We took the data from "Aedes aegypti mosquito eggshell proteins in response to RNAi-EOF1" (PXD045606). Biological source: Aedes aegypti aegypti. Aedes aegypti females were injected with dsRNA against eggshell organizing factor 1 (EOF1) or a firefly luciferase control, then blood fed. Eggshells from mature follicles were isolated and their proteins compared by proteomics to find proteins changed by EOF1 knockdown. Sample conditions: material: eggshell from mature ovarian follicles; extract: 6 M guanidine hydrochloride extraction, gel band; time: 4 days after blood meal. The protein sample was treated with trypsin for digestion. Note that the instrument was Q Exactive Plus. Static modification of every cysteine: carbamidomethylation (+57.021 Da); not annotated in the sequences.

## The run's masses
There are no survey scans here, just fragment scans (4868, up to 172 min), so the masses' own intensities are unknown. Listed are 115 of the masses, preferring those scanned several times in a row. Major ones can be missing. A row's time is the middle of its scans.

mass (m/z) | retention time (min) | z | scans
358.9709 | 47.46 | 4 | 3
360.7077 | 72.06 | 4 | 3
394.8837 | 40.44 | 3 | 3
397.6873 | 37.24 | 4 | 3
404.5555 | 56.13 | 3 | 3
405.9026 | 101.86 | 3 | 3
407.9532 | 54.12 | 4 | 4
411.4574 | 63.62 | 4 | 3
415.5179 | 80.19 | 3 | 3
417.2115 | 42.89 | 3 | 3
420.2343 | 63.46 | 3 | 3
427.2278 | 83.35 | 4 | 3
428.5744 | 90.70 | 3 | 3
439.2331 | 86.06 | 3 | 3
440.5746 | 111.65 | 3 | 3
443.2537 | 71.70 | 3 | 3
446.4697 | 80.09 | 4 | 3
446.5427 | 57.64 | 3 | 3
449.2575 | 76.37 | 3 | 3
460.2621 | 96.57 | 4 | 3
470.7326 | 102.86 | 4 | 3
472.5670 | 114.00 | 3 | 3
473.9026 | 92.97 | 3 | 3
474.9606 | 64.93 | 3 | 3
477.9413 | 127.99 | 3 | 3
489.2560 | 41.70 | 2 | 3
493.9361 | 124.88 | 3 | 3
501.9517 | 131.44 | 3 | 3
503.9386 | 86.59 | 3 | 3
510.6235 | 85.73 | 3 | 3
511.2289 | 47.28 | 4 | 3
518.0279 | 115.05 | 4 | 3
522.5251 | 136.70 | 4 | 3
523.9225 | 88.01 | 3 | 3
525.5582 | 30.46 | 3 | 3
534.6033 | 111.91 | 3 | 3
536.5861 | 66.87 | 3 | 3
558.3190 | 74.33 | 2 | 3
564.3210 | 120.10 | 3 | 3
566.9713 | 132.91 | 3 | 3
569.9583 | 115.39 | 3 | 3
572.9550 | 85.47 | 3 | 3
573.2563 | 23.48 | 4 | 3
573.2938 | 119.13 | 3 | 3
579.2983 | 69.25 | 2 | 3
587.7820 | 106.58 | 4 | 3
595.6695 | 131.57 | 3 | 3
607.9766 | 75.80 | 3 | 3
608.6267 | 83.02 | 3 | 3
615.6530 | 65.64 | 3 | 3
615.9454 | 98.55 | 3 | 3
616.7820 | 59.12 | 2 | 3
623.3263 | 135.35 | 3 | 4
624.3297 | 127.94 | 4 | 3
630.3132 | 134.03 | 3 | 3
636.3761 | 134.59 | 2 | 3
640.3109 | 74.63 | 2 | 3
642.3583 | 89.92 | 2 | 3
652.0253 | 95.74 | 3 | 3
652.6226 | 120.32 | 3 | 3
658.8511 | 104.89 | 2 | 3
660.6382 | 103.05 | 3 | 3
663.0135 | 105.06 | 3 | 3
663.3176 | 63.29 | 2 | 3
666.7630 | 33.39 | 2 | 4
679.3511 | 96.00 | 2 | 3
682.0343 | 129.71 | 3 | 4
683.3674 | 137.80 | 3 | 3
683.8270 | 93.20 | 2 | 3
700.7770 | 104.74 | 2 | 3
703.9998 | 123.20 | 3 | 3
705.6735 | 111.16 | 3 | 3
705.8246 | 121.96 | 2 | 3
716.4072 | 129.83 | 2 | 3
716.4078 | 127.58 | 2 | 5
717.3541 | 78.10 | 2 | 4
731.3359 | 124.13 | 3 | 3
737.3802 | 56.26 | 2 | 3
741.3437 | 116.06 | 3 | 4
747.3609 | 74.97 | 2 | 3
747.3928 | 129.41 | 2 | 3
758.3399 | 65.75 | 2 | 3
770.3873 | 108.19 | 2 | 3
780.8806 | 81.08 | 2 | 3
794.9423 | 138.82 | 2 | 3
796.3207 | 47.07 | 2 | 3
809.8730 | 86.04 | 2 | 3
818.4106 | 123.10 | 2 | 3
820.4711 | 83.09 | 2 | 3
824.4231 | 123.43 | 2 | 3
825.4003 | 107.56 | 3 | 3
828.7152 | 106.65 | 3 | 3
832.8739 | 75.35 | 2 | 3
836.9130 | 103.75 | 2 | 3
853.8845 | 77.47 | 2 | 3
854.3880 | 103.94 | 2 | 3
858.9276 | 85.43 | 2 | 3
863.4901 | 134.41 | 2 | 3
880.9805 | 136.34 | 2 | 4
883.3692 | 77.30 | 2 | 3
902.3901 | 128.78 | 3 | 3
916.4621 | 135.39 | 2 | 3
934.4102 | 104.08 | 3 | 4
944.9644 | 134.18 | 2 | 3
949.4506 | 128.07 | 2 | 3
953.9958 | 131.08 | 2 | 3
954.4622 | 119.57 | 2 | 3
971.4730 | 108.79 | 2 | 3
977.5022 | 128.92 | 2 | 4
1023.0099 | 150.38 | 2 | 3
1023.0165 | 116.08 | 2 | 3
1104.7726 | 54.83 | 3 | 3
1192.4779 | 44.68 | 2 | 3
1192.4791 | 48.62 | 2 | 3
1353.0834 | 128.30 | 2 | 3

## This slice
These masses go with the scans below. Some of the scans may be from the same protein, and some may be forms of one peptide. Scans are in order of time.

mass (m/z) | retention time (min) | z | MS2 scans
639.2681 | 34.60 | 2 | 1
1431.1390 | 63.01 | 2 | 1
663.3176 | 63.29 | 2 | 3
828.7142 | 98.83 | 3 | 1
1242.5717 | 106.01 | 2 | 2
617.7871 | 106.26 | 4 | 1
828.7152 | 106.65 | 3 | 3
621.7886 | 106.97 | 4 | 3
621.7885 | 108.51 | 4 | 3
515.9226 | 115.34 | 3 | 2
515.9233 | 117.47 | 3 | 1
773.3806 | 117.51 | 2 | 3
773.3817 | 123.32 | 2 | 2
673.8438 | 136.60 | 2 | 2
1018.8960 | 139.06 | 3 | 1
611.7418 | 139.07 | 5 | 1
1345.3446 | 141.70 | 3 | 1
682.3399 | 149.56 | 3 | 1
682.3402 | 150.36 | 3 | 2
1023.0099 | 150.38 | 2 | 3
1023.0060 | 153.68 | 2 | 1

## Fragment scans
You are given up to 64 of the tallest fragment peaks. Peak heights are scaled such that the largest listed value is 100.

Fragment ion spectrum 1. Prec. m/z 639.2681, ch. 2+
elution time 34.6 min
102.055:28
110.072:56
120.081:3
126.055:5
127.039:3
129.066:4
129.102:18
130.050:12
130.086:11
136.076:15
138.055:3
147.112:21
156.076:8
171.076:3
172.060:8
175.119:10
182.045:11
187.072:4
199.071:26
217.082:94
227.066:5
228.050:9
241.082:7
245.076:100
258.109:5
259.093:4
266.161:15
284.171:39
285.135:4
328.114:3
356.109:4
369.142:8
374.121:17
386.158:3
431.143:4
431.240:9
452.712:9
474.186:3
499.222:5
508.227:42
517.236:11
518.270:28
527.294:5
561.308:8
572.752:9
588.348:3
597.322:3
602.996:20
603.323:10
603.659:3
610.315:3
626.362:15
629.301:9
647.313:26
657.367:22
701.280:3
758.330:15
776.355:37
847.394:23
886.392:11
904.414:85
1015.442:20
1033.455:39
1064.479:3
Fragment assignments:
102.055: immonium E
110.072: immonium H
120.081: immonium F
129.066: internal GA
129.102: y1-H2O
130.086: y1-NH3
147.112: y1
187.072: internal EG
217.082: a2
227.066: b2-H2O
241.082: internal EE-H2O
245.076: b2
258.109: internal EGA
259.093: internal EE
266.161: y2-H2O
284.171: y2
285.135: internal FH
356.109: b3-H2O
374.121: b3
431.143: b4
431.240: y3
452.712: y8++
508.227: y9-H2O++
517.236: y9++
518.270: y4
572.752: y10-H2O++
629.301: y5-H2O
647.313: y5
776.355: y6
847.394: y7
904.414: y8
1015.442: y9-H2O
1033.455: y9
Best hit: DEEGAEESFHK [confident, 99%]
Protein: Protein yellow (AaeL_AAEL006830, Q174P5)

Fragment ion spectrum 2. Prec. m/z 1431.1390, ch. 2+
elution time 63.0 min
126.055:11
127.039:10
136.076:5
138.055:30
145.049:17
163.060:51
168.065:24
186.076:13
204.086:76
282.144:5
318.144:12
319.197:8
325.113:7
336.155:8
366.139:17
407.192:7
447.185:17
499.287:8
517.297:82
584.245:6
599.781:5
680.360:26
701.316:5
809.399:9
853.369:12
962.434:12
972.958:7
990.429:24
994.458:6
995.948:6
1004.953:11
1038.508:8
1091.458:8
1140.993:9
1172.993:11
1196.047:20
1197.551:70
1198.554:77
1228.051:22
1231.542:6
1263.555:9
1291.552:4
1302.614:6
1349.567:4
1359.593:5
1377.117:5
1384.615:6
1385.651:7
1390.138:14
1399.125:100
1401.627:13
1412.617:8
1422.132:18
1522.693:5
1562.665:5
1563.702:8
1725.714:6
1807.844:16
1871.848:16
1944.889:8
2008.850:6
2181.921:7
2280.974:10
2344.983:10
Fragment assignments:
136.076: immonium Y
318.144: b3-H2O
319.197: y3
336.155: b3
407.192: b4
447.185: internal PAYD
499.287: y5-H2O
517.297: y5
584.245: internal PAYDH
680.360: y6
809.399: y7
853.369: b8
962.434: a9
972.958: y17-CH4SO++
990.429: b9
995.948: y17-H2O++
1004.953: y17++
1038.508: y9
1091.458: b19++
1172.993: b20++
1196.047: y21-CH4SO++
1228.051: y21++
1263.555: y22++
1302.614: y11
1349.567: b24-NH3++
1385.651: y12-CH4SO
1412.617: b13
1422.132: parent-H2O++
1807.844: y16-CH4SO
1871.848: y16
2181.921: b19
2280.974: b20-CH4SO
2344.983: b20
Best hit: YTAAPAYDHPTSHM[+15.9949]YTTQEYPTTAK [fairly confident, 90%]
Protein: Protein yellow (AaeL_AAEL006830, Q174P5)

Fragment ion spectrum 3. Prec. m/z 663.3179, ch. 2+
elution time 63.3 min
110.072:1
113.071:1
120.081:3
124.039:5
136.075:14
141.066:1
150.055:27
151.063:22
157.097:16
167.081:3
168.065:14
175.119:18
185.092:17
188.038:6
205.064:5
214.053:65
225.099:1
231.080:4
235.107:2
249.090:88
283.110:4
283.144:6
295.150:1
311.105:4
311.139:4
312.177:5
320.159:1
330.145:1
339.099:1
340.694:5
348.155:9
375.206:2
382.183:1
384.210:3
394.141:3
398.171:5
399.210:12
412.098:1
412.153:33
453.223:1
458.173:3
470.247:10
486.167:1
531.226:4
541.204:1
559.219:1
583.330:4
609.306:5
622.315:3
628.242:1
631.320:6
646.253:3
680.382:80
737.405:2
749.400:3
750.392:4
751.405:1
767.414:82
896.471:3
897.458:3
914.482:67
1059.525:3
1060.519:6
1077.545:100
Fragment assignments:
110.072: immonium H
120.081: immonium F
136.075: immonium Y
175.119: y1
185.092: b2-CH4SO
225.099: internal SH
231.080: b2-H2O
235.107: internal FS
249.090: b2
283.110: internal M[+15.9949]Y-CO
283.144: internal YF-CO
295.150: y2-NH3
311.105: internal M[+15.9949]Y
311.139: internal YF
312.177: y2
340.694: y6++
348.155: b3-CH4SO
375.206: y7-H2O++
382.183: y3-NH3
384.210: y7++
394.141: b3-H2O
398.171: internal YFS
399.210: y3
412.153: b3
453.223: y4-NH3
458.173: internal M[+15.9949]YF
470.247: y4
531.226: a4
559.219: b4
583.330: y5
628.242: b5-H2O
631.320: parent-CH4SO++
646.253: b5
680.382: y6
749.400: y7-H2O
750.392: y7-NH3
767.414: y7
896.471: y8-H2O
897.458: y8-NH3
914.482: y8
1060.519: y9-NH3
1077.545: y9
Best hit: TM[+15.9949]YFSPLASHR [confident, 99%]
Protein: Protein yellow (AaeL_AAEL006830, Q174P5)

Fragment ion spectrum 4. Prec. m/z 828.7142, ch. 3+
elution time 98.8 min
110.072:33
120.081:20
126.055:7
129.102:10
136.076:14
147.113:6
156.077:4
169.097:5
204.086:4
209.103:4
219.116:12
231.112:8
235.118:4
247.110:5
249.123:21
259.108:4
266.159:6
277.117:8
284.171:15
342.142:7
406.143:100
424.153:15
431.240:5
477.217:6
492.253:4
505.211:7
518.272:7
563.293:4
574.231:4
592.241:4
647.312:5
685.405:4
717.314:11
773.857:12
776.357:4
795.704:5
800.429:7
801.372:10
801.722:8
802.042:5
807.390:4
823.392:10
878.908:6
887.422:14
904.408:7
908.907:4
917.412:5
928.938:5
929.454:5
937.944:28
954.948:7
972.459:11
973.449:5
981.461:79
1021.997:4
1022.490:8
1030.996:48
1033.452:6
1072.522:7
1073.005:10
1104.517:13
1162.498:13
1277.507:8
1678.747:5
Compared with scan 1, this peptide measures about 1206.60 Da heavier. Shared peaks include that scan's y1, y2, y3, y4, y5, y6, y8 and y9.
Fragment assignments:
110.072: immonium H
120.081: immonium F
129.102: y1-H2O
147.113: y1
219.116: internal M[+15.9949]V-CO
247.110: internal M[+15.9949]V
249.123: a2
259.108: b2-H2O
266.159: y2-H2O
277.117: b2
284.171: y2
406.143: b3-H2O
424.153: b3
431.240: y3
505.211: b4-H2O
518.272: y4
592.241: b5-H2O
647.312: y5
717.314: y12++
773.857: y13++
776.357: y6
823.392: y14++
878.908: y15-NH3++
887.422: y15++
904.408: y8
928.938: y16-H2O++
937.944: y16++
972.459: y17-H2O++
981.461: y17++
1021.997: y18-H2O++
1022.490: y18-NH3++
1030.996: y18++
1033.452: y9
1104.517: y19++
1162.498: y10
Best hit: EFM[+15.9949]VSTQVLRDEEGAEESFHK [confident, 99%]
Protein: Protein yellow (AaeL_AAEL006830, Q174P5)

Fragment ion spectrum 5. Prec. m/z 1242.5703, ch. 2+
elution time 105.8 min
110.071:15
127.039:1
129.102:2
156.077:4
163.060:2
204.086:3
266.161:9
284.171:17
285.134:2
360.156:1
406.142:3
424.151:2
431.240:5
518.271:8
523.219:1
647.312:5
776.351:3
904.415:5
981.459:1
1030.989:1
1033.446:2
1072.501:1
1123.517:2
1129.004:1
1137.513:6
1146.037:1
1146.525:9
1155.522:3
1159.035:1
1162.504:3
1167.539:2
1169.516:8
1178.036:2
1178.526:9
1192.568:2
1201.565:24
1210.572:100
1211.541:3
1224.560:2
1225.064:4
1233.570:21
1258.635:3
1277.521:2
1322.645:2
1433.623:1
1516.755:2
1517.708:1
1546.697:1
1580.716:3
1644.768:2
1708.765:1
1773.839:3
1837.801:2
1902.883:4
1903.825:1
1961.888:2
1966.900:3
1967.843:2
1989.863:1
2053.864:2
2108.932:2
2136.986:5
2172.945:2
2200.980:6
Same neutral mass as scan 4, at another charge, but 7 min later. Shared peaks include that scan's y4, y5, y6, y8, y9, y10, y17++ and y18++.
Fragment assignments:
110.071: immonium H
129.102: y1-H2O
266.161: y2-H2O
284.171: y2
360.156: b3-CH4SO
406.142: b3-H2O
424.151: b3
431.240: y3
518.271: y4
523.219: b4
647.312: y5
776.351: y6
904.415: y8
981.459: y17++
1030.989: y18++
1033.446: y9
1146.037: y20-CH4SO++
1162.504: y10
1169.516: b20++
1178.036: y20++
1210.572: parent-CH4SO++
1233.570: parent-H2O++
1258.635: b11-CH4SO
1277.521: y11
1322.645: b11
1433.623: y12
1546.697: y13
1580.716: b13
1644.768: b15-CH4SO
1708.765: b15
1773.839: y15
1837.801: b16
1961.888: y17
1966.900: b17
2053.864: b18
2200.980: b19
Best hit: EFM[+15.9949]VSTQVLRDEEGAEESFHK [confident, 99%]
Protein: Protein yellow (AaeL_AAEL006830, Q174P5)

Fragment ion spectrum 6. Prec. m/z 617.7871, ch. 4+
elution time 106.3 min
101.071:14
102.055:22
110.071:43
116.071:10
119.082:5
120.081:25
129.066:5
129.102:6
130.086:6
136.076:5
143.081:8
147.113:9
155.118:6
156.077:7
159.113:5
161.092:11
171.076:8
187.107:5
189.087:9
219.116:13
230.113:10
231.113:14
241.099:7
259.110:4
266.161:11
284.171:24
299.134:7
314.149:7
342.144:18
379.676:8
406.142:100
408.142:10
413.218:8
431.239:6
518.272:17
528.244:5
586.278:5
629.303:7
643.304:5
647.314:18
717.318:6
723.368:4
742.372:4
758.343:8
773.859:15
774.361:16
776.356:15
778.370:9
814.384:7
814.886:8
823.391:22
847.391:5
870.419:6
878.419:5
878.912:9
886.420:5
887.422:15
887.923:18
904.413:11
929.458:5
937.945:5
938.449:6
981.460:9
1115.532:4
Against scan 4, this peptide measures about 16.00 Da lighter. The peaks in common include that scan's y6, y8, y12++, y13++, y14++, y15++, y16++ and y17++.
Fragment assignments:
101.071: immonium Q
102.055: a1
110.071: immonium H
120.081: immonium F
129.066: internal GA
129.102: y1-H2O
130.086: y1-NH3
147.113: y1
159.113: internal VS-CO
161.092: internal ST-CO
171.076: internal ST-H2O
187.107: internal VS
189.087: internal ST
230.113: internal TQ
259.110: b2-H2O
266.161: y2-H2O
284.171: y2
379.676: y6-H2O++
431.239: y3
518.272: y4
629.303: y5-H2O
647.314: y5
717.318: y12++
758.343: y6-H2O
773.859: y13++
774.361: b13-NH3++
776.356: y6
814.384: y14-H2O++
814.886: y14-NH3++
823.391: y14++
847.391: y7
878.419: y15-H2O++
878.912: y15-NH3++
887.422: y15++
887.923: y15++ 13C
904.413: y8
937.945: y16++
938.449: y16++ 13C
981.460: y17++
Best hit: EFMVSTQVLRDEEGAEESFHK [confident, 99%]
Protein: Protein yellow (AaeL_AAEL006830, Q174P5)

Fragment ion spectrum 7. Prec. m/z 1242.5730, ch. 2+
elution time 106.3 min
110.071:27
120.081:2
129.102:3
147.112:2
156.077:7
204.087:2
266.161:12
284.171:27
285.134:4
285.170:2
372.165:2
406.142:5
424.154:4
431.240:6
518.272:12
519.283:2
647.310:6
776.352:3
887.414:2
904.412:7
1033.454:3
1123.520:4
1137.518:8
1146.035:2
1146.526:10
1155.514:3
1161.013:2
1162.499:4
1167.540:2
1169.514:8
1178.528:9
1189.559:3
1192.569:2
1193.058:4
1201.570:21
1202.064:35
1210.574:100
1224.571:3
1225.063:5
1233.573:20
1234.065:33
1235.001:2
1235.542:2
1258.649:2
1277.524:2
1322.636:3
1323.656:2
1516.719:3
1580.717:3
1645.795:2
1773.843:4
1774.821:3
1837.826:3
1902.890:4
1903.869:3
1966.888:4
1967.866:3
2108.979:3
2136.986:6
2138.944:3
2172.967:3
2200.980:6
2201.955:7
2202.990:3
Same precursor as scan 5. Shared peaks include that scan's y4, y5, y6, y8, y9, y10, y11 and y15.
Fragment assignments:
110.071: immonium H
120.081: immonium F
129.102: y1-H2O
147.112: y1
266.161: y2-H2O
284.171: y2
285.134: internal FH
372.165: internal SFH
406.142: b3-H2O
424.154: b3
431.240: y3
518.272: y4
647.310: y5
776.352: y6
887.414: y15++
904.412: y8
1033.454: y9
1161.013: b20-NH3++
1162.499: y10
1169.514: b20++
1210.574: parent-CH4SO++
1233.573: parent-H2O++
1234.065: parent-NH3++
1277.524: y11
1322.636: b11
1516.719: b13-CH4SO
1580.717: b13
1645.795: y14
1773.843: y15
1837.826: b16
1966.888: b17
2172.967: a19
2200.980: b19
Best hit: EFM[+15.9949]VSTQVLRDEEGAEESFHK [confident, 99%]
Protein: Protein yellow (AaeL_AAEL006830, Q174P5)

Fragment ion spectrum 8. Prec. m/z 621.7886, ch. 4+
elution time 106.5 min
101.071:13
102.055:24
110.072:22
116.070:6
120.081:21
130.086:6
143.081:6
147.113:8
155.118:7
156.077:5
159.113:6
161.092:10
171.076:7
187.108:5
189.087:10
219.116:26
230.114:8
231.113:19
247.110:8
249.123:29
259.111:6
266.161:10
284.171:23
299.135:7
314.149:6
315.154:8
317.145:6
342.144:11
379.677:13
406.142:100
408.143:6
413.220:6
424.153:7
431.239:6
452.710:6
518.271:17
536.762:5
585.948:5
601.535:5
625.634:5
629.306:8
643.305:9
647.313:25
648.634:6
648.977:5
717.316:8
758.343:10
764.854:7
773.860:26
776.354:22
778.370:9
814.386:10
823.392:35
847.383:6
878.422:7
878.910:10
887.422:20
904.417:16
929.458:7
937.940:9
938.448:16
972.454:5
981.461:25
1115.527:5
The same neutral mass as scan 5, at another charge. Shared peaks include that scan's b3, y2, y3, y4, y5, y6, y8 and y17++.
Fragment assignments:
101.071: immonium Q
102.055: a1
110.072: immonium H
120.081: immonium F
130.086: y1-NH3
147.113: y1
159.113: internal VS-CO
161.092: internal ST-CO
171.076: internal ST-H2O
187.108: internal VS
189.087: internal ST
219.116: internal M[+15.9949]V-CO
230.114: internal TQ
247.110: internal M[+15.9949]V
249.123: a2
266.161: y2-H2O
284.171: y2
299.135: internal STQ-H2O
315.154: y5-H2O++
317.145: internal STQ
379.677: y6-H2O++
406.142: b3-H2O
424.153: b3
431.239: y3
452.710: y8++
518.271: y4
625.634: y16+++
629.306: y5-H2O
647.313: y5
717.316: y12++
758.343: y6-H2O
764.854: y13-H2O++
773.860: y13++
776.354: y6
814.386: y14-H2O++
823.392: y14++
878.422: y15-H2O++
878.910: y15-NH3++
887.422: y15++
904.417: y8
937.940: y16++
938.448: y16++ 13C
972.454: y17-H2O++
981.461: y17++
Best hit: EFM[+15.9949]VSTQVLRDEEGAEESFHK [confident, 99%]
Protein: Protein yellow (AaeL_AAEL006830, Q174P5)

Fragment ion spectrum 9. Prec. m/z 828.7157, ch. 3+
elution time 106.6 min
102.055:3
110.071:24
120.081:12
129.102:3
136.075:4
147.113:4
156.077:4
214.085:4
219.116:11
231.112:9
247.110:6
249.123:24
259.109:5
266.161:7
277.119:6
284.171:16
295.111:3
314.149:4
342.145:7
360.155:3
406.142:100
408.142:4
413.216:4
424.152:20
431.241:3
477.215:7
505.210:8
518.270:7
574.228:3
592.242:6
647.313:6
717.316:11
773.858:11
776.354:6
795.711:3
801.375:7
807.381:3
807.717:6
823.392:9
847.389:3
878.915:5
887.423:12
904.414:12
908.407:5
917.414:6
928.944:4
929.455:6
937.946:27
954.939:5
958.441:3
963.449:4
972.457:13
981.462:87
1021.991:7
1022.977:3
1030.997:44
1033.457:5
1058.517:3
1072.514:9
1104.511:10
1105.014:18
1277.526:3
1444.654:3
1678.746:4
Same neutral mass as scan 8, at another charge and at about the same time. The peaks in common include scan 8's y6, y8, y12++, y13++, y14++, y15++, y16++ and y17++.
Fragment assignments:
102.055: a1
110.071: immonium H
120.081: immonium F
129.102: y1-H2O
147.113: y1
219.116: internal M[+15.9949]V-CO
247.110: internal M[+15.9949]V
249.123: a2
259.109: b2-H2O
266.161: y2-H2O
277.119: b2
284.171: y2
295.111: internal FM[+15.9949]
360.155: b3-CH4SO
406.142: b3-H2O
424.152: b3
431.241: y3
505.210: b4-H2O
518.270: y4
592.242: b5-H2O
647.313: y5
717.316: y12++
773.858: y13++
776.354: y6
807.381: parent-CH4SO+++
807.717: parent-CH4SO+++ 13C
823.392: y14++
847.389: y7
878.915: y15-NH3++
887.423: y15++
904.414: y8
928.944: y16-H2O++
937.946: y16++
972.457: y17-H2O++
981.462: y17++
1021.991: y18-H2O++
1030.997: y18++
1033.457: y9
1072.514: y19-CH4SO++
1104.511: y19++
1105.014: y19++ 13C
1277.526: y11
Best hit: EFM[+15.9949]VSTQVLRDEEGAEESFHK [confident, 99%]
Protein: Protein yellow (AaeL_AAEL006830, Q174P5)

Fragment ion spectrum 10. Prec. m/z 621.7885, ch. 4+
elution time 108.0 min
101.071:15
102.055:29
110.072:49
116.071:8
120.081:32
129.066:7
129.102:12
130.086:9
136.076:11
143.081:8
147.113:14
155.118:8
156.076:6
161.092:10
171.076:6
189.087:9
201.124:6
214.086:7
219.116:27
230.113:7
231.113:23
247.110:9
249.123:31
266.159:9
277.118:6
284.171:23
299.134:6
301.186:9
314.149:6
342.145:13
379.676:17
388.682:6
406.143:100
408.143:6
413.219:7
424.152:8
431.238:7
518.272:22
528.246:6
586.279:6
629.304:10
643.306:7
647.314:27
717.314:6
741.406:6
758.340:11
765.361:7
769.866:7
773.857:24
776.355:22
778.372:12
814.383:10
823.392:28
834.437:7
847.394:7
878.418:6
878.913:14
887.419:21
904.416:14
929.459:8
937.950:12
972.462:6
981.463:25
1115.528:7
Same neutral mass as scan 9, in a different charge state. The peaks in common include that scan's y7, y8, y12++, y13++, y14++, y15++, y16++ and y17++.
Fragment assignments:
101.071: immonium Q
102.055: a1
110.072: immonium H
120.081: immonium F
129.066: internal GA
129.102: y1-H2O
130.086: y1-NH3
147.113: y1
161.092: internal ST-CO
171.076: internal ST-H2O
189.087: internal ST
219.116: internal M[+15.9949]V-CO
230.113: internal TQ
247.110: internal M[+15.9949]V
249.123: a2
266.159: y2-H2O
277.118: b2
284.171: y2
379.676: y6-H2O++
388.682: y6++
406.143: b3-H2O
424.152: b3
431.238: y3
518.272: y4
629.304: y5-H2O
647.314: y5
717.314: y12++
758.340: y6-H2O
773.857: y13++
776.355: y6
814.383: y14-H2O++
823.392: y14++
847.394: y7
878.418: y15-H2O++
878.913: y15-NH3++
887.419: y15++
904.416: y8
937.950: y16++
972.462: y17-H2O++
981.463: y17++
Best hit: EFM[+15.9949]VSTQVLRDEEGAEESFHK [confident, 99%]
Protein: Protein yellow (AaeL_AAEL006830, Q174P5)

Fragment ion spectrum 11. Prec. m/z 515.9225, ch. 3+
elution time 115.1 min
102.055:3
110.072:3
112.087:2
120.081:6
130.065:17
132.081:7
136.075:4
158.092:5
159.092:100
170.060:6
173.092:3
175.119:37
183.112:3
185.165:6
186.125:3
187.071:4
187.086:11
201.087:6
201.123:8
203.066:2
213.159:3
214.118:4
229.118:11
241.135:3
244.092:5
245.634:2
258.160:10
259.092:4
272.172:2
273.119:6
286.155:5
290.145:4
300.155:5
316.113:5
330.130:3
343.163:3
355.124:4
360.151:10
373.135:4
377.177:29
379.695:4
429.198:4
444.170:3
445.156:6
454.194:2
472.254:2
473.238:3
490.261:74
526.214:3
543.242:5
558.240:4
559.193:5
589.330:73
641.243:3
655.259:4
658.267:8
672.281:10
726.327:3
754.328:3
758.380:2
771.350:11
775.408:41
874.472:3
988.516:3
Fragment assignments:
102.055: immonium E
112.087: immonium R-NH3
158.092: y1-NH3
159.092: immonium W
173.092: internal AE-CO
175.119: y1
185.165: internal VI-CO
186.125: internal NV-CO
187.071: internal DA
201.087: internal AE
201.123: a2
203.066: internal SD
213.159: internal VI
214.118: internal NV
229.118: b2
244.092: internal EN
245.634: y4++
258.160: internal VW-CO
259.092: internal EE
273.119: y2-NH3
286.155: internal VW
290.145: y2
300.155: b3
316.113: internal DAE
330.130: internal AEE
343.163: internal ENV
355.124: internal EEN-H2O
360.151: y3-NH3
373.135: internal EEN
377.177: y3
379.695: y6-NH3++
429.198: b4
444.170: internal AEEN
445.156: internal DAEE
472.254: y4-H2O
473.238: y4-NH3
490.261: y4
558.240: b5
589.330: y5
655.259: b6-NH3
672.281: b6
754.328: b7-NH3
758.380: y6-NH3
771.350: b7
775.408: y6
874.472: y7
988.516: y8
Best hit: IDAEENVWVISDR [confident, 99%]
Protein: Protein yellow (AaeL_AAEL006830, Q174P5)

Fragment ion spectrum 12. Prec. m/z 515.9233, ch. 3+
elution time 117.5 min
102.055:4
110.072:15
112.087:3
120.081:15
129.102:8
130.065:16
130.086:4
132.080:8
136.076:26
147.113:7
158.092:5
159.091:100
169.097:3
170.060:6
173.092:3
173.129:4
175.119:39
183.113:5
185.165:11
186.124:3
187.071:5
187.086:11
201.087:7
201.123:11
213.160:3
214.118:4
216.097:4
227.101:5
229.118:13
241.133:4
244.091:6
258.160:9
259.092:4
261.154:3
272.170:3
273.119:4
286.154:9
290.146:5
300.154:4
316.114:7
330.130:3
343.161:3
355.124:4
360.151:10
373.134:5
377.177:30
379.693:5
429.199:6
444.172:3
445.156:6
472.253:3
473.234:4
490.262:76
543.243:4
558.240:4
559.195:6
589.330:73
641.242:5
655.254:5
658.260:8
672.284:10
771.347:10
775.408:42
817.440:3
The same precursor as scan 11, but 2 min later. The peaks in common include that scan's b6, b7, y1, y2, y3, y4, y5 and y6.
Fragment assignments:
102.055: immonium E
112.087: immonium R-NH3
158.092: y1-NH3
159.091: immonium W
173.092: internal AE-CO
175.119: y1
185.165: internal VI-CO
186.124: internal NV-CO
187.071: internal DA
201.087: internal AE
201.123: a2
213.160: internal VI
214.118: internal NV
216.097: internal EN-CO
229.118: b2
244.091: internal EN
258.160: internal VW-CO
259.092: internal EE
273.119: y2-NH3
286.154: internal VW
290.146: y2
300.154: b3
316.114: internal DAE
330.130: internal AEE
343.161: internal ENV
355.124: internal EEN-H2O
360.151: y3-NH3
373.134: internal EEN
377.177: y3
379.693: y6-NH3++
429.199: b4
444.172: internal AEEN
445.156: internal DAEE
472.253: y4-H2O
473.234: y4-NH3
490.262: y4
558.240: b5
589.330: y5
655.254: b6-NH3
672.284: b6
771.347: b7
775.408: y6
Best hit: IDAEENVWVISDR [confident, 99%]
Protein: Protein yellow (AaeL_AAEL006830, Q174P5)

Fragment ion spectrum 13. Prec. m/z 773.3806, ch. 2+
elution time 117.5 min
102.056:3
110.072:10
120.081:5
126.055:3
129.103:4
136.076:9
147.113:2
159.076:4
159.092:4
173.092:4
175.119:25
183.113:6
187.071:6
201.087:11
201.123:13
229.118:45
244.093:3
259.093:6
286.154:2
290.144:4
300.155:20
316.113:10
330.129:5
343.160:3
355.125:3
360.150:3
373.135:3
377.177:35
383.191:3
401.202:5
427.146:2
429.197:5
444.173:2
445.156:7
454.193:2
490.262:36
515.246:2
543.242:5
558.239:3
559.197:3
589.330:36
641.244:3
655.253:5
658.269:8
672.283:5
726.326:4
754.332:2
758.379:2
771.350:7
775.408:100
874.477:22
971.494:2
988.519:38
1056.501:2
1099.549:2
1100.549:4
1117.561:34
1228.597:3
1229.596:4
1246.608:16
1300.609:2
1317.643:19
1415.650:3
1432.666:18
The same neutral mass as scan 11, at another charge, but 2 min later. The peaks in common include scan 11's y1, y2, y3, y4, y5, y6, y7 and y8.
Fragment assignments:
102.056: immonium E
159.076: internal DA-CO
159.092: immonium W
173.092: internal AE-CO
175.119: y1
187.071: internal DA
201.087: internal AE
201.123: a2
229.118: b2
244.093: internal EN
259.093: internal EE
286.154: internal VW
290.144: y2
300.155: b3
316.113: internal DAE
330.129: internal AEE
343.160: internal ENV
355.125: internal EEN-H2O
360.150: y3-NH3
373.135: internal EEN
377.177: y3
401.202: a4
429.197: b4
444.173: internal AEEN
445.156: internal DAEE
490.262: y4
558.239: b5
589.330: y5
655.253: b6-NH3
672.283: b6
758.379: y6-NH3
771.350: b7
775.408: y6
874.477: y7
971.494: y8-NH3
988.519: y8
1056.501: b9
1099.549: y9-H2O
1117.561: y9
1228.597: y10-H2O
1229.596: y10-H2O 13C
1246.608: y10
1300.609: y11-NH3
1317.643: y11
1415.650: y12-NH3
1432.666: y12
Best hit: IDAEENVWVISDR [confident, 99%]
Protein: Protein yellow (AaeL_AAEL006830, Q174P5)

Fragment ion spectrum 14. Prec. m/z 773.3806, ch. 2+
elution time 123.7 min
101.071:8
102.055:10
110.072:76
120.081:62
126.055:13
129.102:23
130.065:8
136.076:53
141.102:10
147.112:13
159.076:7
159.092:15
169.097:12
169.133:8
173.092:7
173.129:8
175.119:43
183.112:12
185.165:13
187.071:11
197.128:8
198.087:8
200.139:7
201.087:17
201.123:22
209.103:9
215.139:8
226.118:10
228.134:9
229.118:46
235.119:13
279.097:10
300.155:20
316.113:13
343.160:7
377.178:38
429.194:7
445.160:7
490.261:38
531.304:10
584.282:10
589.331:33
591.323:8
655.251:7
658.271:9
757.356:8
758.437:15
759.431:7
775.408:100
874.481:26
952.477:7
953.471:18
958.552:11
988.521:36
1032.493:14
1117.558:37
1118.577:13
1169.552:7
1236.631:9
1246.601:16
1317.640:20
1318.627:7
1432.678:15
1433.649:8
Same precursor as scan 13, but 6 min later. Recurring here: that scan's y5, y6, y7, y8, y9, y10, y11 and y12.
Fragment assignments:
102.055: immonium E
159.076: internal DA-CO
159.092: immonium W
173.092: internal AE-CO
175.119: y1
187.071: internal DA
201.087: internal AE
201.123: a2
229.118: b2
300.155: b3
316.113: internal DAE
343.160: internal ENV
377.178: y3
429.194: b4
490.261: y4
589.331: y5
655.251: b6-NH3
775.408: y6
874.481: y7
988.521: y8
1117.558: y9
1246.601: y10
1317.640: y11
1432.678: y12
Best hit: IDAEENVWVISDR [confident, 99%]
Protein: Protein yellow (AaeL_AAEL006830, Q174P5)

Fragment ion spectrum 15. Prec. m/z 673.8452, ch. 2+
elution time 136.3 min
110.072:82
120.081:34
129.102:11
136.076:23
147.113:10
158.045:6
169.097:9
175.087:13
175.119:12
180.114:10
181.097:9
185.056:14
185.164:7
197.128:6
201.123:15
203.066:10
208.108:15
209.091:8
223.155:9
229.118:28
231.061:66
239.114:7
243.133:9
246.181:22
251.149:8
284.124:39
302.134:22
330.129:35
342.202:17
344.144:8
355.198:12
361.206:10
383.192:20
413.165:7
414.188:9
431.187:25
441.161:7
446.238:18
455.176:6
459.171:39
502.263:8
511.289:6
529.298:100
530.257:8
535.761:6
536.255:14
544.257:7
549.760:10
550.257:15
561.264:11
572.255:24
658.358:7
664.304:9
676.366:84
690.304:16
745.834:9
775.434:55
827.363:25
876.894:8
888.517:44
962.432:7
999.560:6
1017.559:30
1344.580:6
Fragment assignments:
120.081: immonium F
129.102: y1-H2O
147.113: y1
169.097: internal PA
201.123: internal VE-CO
203.066: a2
229.118: internal VE
231.061: b2
243.133: internal EL
246.181: y2
284.124: internal PAD
302.134: a3
330.129: b3
342.202: internal VEL
344.144: internal DVE
361.206: y3
383.192: internal PADV
441.161: b4-H2O
459.171: b4
511.289: y5-H2O
529.298: y5
544.257: a5
572.255: b5
658.358: y6-H2O
676.366: y6
775.434: y7
888.517: y8
1017.559: y9
Best hit: DDVELVFPADVK [confident, 99%]
Protein: Protein yellow (AaeL_AAEL006830, Q174P5)

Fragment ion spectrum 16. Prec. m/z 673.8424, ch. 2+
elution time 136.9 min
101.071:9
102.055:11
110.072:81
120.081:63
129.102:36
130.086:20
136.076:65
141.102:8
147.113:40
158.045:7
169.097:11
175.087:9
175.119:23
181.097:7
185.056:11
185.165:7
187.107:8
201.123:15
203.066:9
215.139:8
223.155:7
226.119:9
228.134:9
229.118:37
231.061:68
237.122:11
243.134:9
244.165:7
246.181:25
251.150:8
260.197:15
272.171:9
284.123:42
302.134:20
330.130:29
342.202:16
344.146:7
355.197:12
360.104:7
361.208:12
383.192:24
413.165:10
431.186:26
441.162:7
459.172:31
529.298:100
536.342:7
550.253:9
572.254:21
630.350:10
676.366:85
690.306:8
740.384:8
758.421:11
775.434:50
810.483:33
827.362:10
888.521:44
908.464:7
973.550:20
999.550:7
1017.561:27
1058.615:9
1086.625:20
The same precursor as scan 15. Recurring here: that scan's y1, y2, y3, y5, y6, y7, y8 and y9.
Fragment assignments:
102.055: immonium E
120.081: immonium F
129.102: y1-H2O
130.086: y1-NH3
141.102: internal PA-CO
147.113: y1
169.097: internal PA
201.123: internal VE-CO
203.066: a2
215.139: internal EL-CO
229.118: internal VE
231.061: b2
243.134: internal EL
246.181: y2
284.123: internal PAD
302.134: a3
330.130: b3
342.202: internal VEL
344.146: internal DVE
361.208: y3
383.192: internal PADV
441.162: b4-H2O
459.172: b4
529.298: y5
572.254: b5
676.366: y6
775.434: y7
888.521: y8
999.550: y9-H2O
1017.561: y9
Best hit: DDVELVFPADVK [confident, 99%]
Protein: Protein yellow (AaeL_AAEL006830, Q174P5)

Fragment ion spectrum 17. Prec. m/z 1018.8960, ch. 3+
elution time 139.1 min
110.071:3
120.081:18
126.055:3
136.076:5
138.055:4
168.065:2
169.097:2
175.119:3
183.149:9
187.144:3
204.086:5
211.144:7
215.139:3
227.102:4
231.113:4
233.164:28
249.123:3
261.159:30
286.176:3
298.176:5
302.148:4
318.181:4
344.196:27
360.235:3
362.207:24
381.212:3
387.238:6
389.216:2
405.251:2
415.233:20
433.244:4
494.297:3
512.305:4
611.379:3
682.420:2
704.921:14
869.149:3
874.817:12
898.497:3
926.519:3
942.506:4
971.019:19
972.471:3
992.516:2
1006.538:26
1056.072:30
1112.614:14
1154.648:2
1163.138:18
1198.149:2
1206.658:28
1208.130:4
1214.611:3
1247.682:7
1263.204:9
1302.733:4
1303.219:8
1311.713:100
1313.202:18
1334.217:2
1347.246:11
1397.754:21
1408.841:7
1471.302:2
Fragment assignments:
120.081: immonium F
169.097: internal AP
183.149: internal PL-CO
187.144: internal TL-CO
211.144: internal PL
215.139: internal TL
231.113: internal FT-H2O
233.164: a2
249.123: internal FT
261.159: b2
298.176: internal PLS
344.196: b3-H2O
362.207: b3
405.251: a4
415.233: b4-H2O
433.244: b4
512.305: internal PLSTL
611.379: internal PLSTLV
704.921: y13++
898.497: y26+++
942.506: y17++
971.019: y18++
1006.538: y19++
1056.072: y20++
1112.614: y21++
1163.138: y22++
1198.149: y23-NH3++
1206.658: y23++
1263.204: y24++
1303.219: y25-NH3++
1311.713: y25++
1347.246: b26++
1397.754: y27++
1408.841: y13
1471.302: y28++
Best hit: IFTAPLSTLVAGTVCDVRPSLRPGAIQSK [confident, 99%]
Protein: Protein yellow (AaeL_AAEL006830, Q174P5)

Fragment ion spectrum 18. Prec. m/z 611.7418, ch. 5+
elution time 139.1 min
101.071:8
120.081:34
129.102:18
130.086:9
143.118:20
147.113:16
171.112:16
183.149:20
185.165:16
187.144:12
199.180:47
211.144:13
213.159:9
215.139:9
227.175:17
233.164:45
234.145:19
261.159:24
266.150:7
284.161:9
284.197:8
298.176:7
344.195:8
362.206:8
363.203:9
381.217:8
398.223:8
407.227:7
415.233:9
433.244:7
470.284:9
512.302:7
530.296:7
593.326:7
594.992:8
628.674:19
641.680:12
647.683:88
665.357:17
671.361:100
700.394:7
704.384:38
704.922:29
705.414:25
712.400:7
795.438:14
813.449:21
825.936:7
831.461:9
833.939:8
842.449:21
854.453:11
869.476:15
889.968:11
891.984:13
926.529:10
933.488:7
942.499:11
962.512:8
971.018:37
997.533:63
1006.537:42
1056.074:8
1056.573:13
The same neutral mass as scan 17, at another charge and at about the same time. The peaks in common include scan 17's b2, b3, b4, y13++, y17++, y18++, y19++ and y20++.
Fragment assignments:
101.071: immonium Q
120.081: immonium F
129.102: y1-H2O
130.086: y1-NH3
143.118: internal VA-CO
147.113: y1
171.112: internal VA
183.149: internal PL-CO
185.165: internal LV-CO
187.144: internal TL-CO
211.144: internal PL
213.159: internal LV
215.139: internal TL
233.164: a2
234.145: y2
261.159: b2
284.197: internal LVA
298.176: internal PLS
344.195: b3-H2O
362.206: b3
415.233: b4-H2O
433.244: b4
470.284: y13+++
530.296: b5
594.992: y16+++
628.674: y17+++
647.683: y18+++
671.361: y19+++
700.394: y7
704.384: y20+++
704.922: y13++
712.400: b7-H2O
813.449: b8-H2O
831.461: b8
833.939: y15-NH3++
842.449: y15++
891.984: y16++
926.529: b9-H2O
942.499: y17++
962.512: y18-NH3++
971.018: y18++
997.533: y19-H2O++
1006.537: y19++
1056.074: y20++
1056.573: y20++ 13C
Best hit: IFTAPLSTLVAGTVCDVRPSLRPGAIQSK [confident, 99%]
Protein: Protein yellow (AaeL_AAEL006830, Q174P5)

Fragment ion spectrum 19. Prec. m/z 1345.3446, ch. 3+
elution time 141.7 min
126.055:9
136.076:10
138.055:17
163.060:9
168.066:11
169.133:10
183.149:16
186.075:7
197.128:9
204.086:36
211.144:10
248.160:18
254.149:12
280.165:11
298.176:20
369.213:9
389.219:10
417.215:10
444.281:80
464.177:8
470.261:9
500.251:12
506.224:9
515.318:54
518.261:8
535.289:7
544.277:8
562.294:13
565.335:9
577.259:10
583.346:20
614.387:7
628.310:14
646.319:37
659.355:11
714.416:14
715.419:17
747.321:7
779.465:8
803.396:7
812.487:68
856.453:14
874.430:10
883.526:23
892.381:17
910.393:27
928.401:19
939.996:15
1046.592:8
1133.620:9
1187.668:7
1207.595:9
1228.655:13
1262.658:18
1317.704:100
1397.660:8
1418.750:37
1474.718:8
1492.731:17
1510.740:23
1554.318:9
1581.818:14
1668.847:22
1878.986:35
Fragment assignments:
136.076: immonium Y
169.133: internal PV-CO
183.149: internal LP-CO
197.128: internal PV
211.144: internal LP
248.160: y2
254.149: internal PVG
280.165: internal PIS-H2O
298.176: internal PIS
369.213: internal APTV
417.215: internal PVGY
444.281: y4
464.177: b5
470.261: internal PGTTL
506.224: internal PSSYA
515.318: y5
518.261: internal PVGYT
565.335: internal PTVAPV
577.259: b6
583.346: internal PGTTLL
614.387: y6
646.319: internal PVGYTQ
659.355: y13++
812.487: y8
883.526: y9
910.393: b9-H2O
928.401: b9
939.996: y18++
1046.592: y10
1133.620: y11
1262.658: y24++
1317.704: y13
1397.660: b14
1418.750: y14
1492.731: b15-H2O
1510.740: b15
1581.818: y15
1668.847: y16
1878.986: y18
Best hit: FGGSDLSTYPGTTLLPVGYTQPISYTPSSYAPTVAPVTK [fairly confident, 90%]
Protein: Protein yellow (AaeL_AAEL006830, Q174P5)

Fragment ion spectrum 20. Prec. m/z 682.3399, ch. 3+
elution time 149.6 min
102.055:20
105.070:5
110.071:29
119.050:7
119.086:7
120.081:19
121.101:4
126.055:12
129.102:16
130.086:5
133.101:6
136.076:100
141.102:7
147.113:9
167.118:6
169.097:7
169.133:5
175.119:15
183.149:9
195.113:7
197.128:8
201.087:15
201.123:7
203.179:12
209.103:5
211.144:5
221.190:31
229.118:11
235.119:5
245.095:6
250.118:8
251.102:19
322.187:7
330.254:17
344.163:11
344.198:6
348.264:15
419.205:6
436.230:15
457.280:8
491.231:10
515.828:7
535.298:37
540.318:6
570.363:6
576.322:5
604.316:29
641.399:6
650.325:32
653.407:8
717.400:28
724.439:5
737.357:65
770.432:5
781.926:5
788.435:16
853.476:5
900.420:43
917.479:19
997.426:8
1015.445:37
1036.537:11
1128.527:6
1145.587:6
Fragment assignments:
102.055: immonium E
120.081: immonium F
136.076: immonium Y
169.133: internal PV-CO
175.119: y1
197.128: internal PV
201.087: internal AE
201.123: internal LD-CO
229.118: internal LD
245.095: b2
251.102: internal YS
322.187: y2
344.163: b3
344.198: internal PVF
419.205: y3-NH3
436.230: y3
457.280: internal PVFL
491.231: b4
535.298: y4
540.318: b5-CH4SO
570.363: internal PVFLI
576.322: a5
604.316: b5
641.399: internal PVFLIA
650.325: y5
717.400: b6
724.439: b7-CH4SO
737.357: y6
770.432: b7-H2O
788.435: b7
853.476: b8-CH4SO
900.420: y7
917.479: b8
1015.445: y8
1128.527: y9
1145.587: b10
Best hit: M[+15.9949]PVFLIAELDYSDVNFR [confident, 99%]
Protein: Protein yellow (AaeL_AAEL006830, Q174P5)

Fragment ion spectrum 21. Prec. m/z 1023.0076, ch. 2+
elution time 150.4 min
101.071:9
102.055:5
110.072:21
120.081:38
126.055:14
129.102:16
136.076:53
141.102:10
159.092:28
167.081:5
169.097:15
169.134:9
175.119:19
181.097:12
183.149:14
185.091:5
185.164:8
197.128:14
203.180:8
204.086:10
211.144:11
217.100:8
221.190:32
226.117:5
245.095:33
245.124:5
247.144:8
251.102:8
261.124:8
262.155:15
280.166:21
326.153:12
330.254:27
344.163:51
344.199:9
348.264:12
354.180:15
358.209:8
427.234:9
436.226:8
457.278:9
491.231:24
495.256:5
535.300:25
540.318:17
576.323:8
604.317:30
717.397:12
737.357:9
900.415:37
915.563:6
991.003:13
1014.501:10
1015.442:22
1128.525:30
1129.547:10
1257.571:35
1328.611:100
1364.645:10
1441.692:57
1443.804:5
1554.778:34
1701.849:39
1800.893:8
The same neutral mass as scan 20, in a different charge state. Recurring here: that scan's b6, y1, y3, y4, y6, y7, y8 and y9.
Fragment assignments:
102.055: immonium E
120.081: immonium F
136.076: immonium Y
169.134: internal PV-CO
175.119: y1
181.097: b2-CH4SO
197.128: internal PV
217.100: a2
245.095: b2
247.144: internal VF
251.102: internal YS
280.166: b3-CH4SO
326.153: b3-H2O
344.163: b3
344.199: internal PVF
427.234: b4-CH4SO
436.226: y3
457.278: internal PVFL
491.231: b4
535.300: y4
540.318: b5-CH4SO
576.323: a5
604.317: b5
717.397: b6
737.357: y6
900.415: y7
991.003: parent-CH4SO++
1014.501: parent-NH3++
1015.442: y8
1128.525: y9
1257.571: y10
1328.611: y11
1441.692: y12
1554.778: y13
1701.849: y14
1800.893: y15
Best hit: M[+15.9949]PVFLIAELDYSDVNFR [confident, 99%]
Protein: Protein yellow (AaeL_AAEL006830, Q174P5)

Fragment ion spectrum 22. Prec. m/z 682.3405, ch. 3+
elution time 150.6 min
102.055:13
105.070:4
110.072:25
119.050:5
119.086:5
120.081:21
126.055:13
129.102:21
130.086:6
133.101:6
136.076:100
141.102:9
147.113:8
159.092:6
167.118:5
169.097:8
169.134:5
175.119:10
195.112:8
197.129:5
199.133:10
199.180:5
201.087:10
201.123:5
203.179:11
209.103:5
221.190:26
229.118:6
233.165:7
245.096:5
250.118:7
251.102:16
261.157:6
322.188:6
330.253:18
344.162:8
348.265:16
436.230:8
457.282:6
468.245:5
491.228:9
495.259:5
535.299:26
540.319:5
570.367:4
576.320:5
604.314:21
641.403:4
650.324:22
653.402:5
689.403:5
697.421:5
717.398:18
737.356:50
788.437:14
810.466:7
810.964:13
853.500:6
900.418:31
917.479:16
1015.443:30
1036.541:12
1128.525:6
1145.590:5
Same neutral mass as scan 21, in a different charge state and at about the same time. The peaks in common include scan 21's b6, y1, y3, y4, y6, y7, y8 and y9.
Fragment assignments:
102.055: immonium E
120.081: immonium F
136.076: immonium Y
169.134: internal PV-CO
175.119: y1
197.129: internal PV
201.087: internal AE
201.123: internal LD-CO
229.118: internal LD
233.165: internal FL-CO
245.096: b2
251.102: internal YS
261.157: internal FL
322.188: y2
344.162: b3
436.230: y3
457.282: internal PVFL
491.228: b4
535.299: y4
540.319: b5-CH4SO
570.367: internal PVFLI
576.320: a5
604.314: b5
641.403: internal PVFLIA
650.324: y5
653.402: b6-CH4SO
689.403: a6
717.398: b6
737.356: y6
788.437: b7
900.418: y7
917.479: b8
1015.443: y8
1128.525: y9
1145.590: b10
Best hit: M[+15.9949]PVFLIAELDYSDVNFR [confident, 99%]
Protein: Protein yellow (AaeL_AAEL006830, Q174P5)

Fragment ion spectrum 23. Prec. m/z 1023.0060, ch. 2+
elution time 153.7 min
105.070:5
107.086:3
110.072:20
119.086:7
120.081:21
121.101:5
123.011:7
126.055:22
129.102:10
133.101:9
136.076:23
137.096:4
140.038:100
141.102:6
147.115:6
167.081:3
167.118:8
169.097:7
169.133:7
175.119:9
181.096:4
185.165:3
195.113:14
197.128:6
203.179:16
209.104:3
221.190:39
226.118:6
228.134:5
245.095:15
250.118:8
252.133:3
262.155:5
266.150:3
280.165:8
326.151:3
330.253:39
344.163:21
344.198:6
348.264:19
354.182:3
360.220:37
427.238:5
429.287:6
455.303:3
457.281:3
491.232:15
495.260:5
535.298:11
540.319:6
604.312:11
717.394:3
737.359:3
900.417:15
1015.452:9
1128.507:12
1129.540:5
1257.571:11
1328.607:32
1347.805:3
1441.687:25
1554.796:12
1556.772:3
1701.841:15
The same neutral mass as scan 20, at another charge, but 4 min later. The peaks in common include scan 20's b4, b5, b6, y1, y4, y6, y7 and y8.
Fragment assignments:
120.081: immonium F
136.076: immonium Y
175.119: y1
181.096: b2-CH4SO
245.095: b2
280.165: b3-CH4SO
326.151: b3-H2O
344.163: b3
344.198: internal PVF
457.281: internal PVFL
491.232: b4
535.298: y4
540.319: b5-CH4SO
604.312: b5
717.394: b6
737.359: y6
900.417: y7
1015.452: y8
1257.571: y10
1328.607: y11
1441.687: y12
1701.841: y14
Best hit: M[+15.9949]PVFLIAELDYSDVNFR [confident, 99%]
Protein: Protein yellow (AaeL_AAEL006830, Q174P5)

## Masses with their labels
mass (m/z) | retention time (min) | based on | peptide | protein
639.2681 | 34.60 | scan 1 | DEEGAEESFHK | Protein yellow (Q174P5)
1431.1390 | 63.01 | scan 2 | YTAAPAYDHPTSHM[+15.9949]YTTQEYPTTAK | Protein yellow (Q174P5)
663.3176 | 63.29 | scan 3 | TM[+15.9949]YFSPLASHR | Protein yellow (Q174P5)
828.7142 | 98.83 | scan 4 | EFM[+15.9949]VSTQVLRDEEGAEESFHK | Protein yellow (Q174P5)
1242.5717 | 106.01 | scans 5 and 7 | EFM[+15.9949]VSTQVLRDEEGAEESFHK | Protein yellow (Q174P5)
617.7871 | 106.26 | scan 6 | EFMVSTQVLRDEEGAEESFHK | Protein yellow (Q174P5)
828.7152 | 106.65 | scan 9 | EFM[+15.9949]VSTQVLRDEEGAEESFHK | Protein yellow (Q174P5)
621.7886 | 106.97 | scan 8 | EFM[+15.9949]VSTQVLRDEEGAEESFHK | Protein yellow (Q174P5)
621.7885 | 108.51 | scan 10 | EFM[+15.9949]VSTQVLRDEEGAEESFHK | Protein yellow (Q174P5)
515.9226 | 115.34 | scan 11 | IDAEENVWVISDR | Protein yellow (Q174P5)
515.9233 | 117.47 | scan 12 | IDAEENVWVISDR | Protein yellow (Q174P5)
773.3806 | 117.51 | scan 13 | IDAEENVWVISDR | Protein yellow (Q174P5)
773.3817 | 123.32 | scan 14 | IDAEENVWVISDR | Protein yellow (Q174P5)
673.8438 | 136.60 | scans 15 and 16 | DDVELVFPADVK | Protein yellow (Q174P5)
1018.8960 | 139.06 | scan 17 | IFTAPLSTLVAGTVCDVRPSLRPGAIQSK | Protein yellow (Q174P5)
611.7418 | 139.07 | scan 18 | IFTAPLSTLVAGTVCDVRPSLRPGAIQSK | Protein yellow (Q174P5)
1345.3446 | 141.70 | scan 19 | FGGSDLSTYPGTTLLPVGYTQPISYTPSSYAPTVAPVTK | Protein yellow (Q174P5)
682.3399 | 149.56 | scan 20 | M[+15.9949]PVFLIAELDYSDVNFR | Protein yellow (Q174P5)
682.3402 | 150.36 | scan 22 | M[+15.9949]PVFLIAELDYSDVNFR | Protein yellow (Q174P5)
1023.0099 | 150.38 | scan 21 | M[+15.9949]PVFLIAELDYSDVNFR | Protein yellow (Q174P5)
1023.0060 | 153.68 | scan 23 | M[+15.9949]PVFLIAELDYSDVNFR | Protein yellow (Q174P5)

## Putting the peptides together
- Scans 1, 2, 3, 4, 5, 6, 7, 8, 9, 10, 11, 12, 13, 14, 15, 16, 17, 18, 19, 20, 21, 22 and 23: 9 peptides of Protein yellow (AaeL_AAEL006830, Q174P5). These scans cover residues 262-293 and 347-481 of its 550 residues.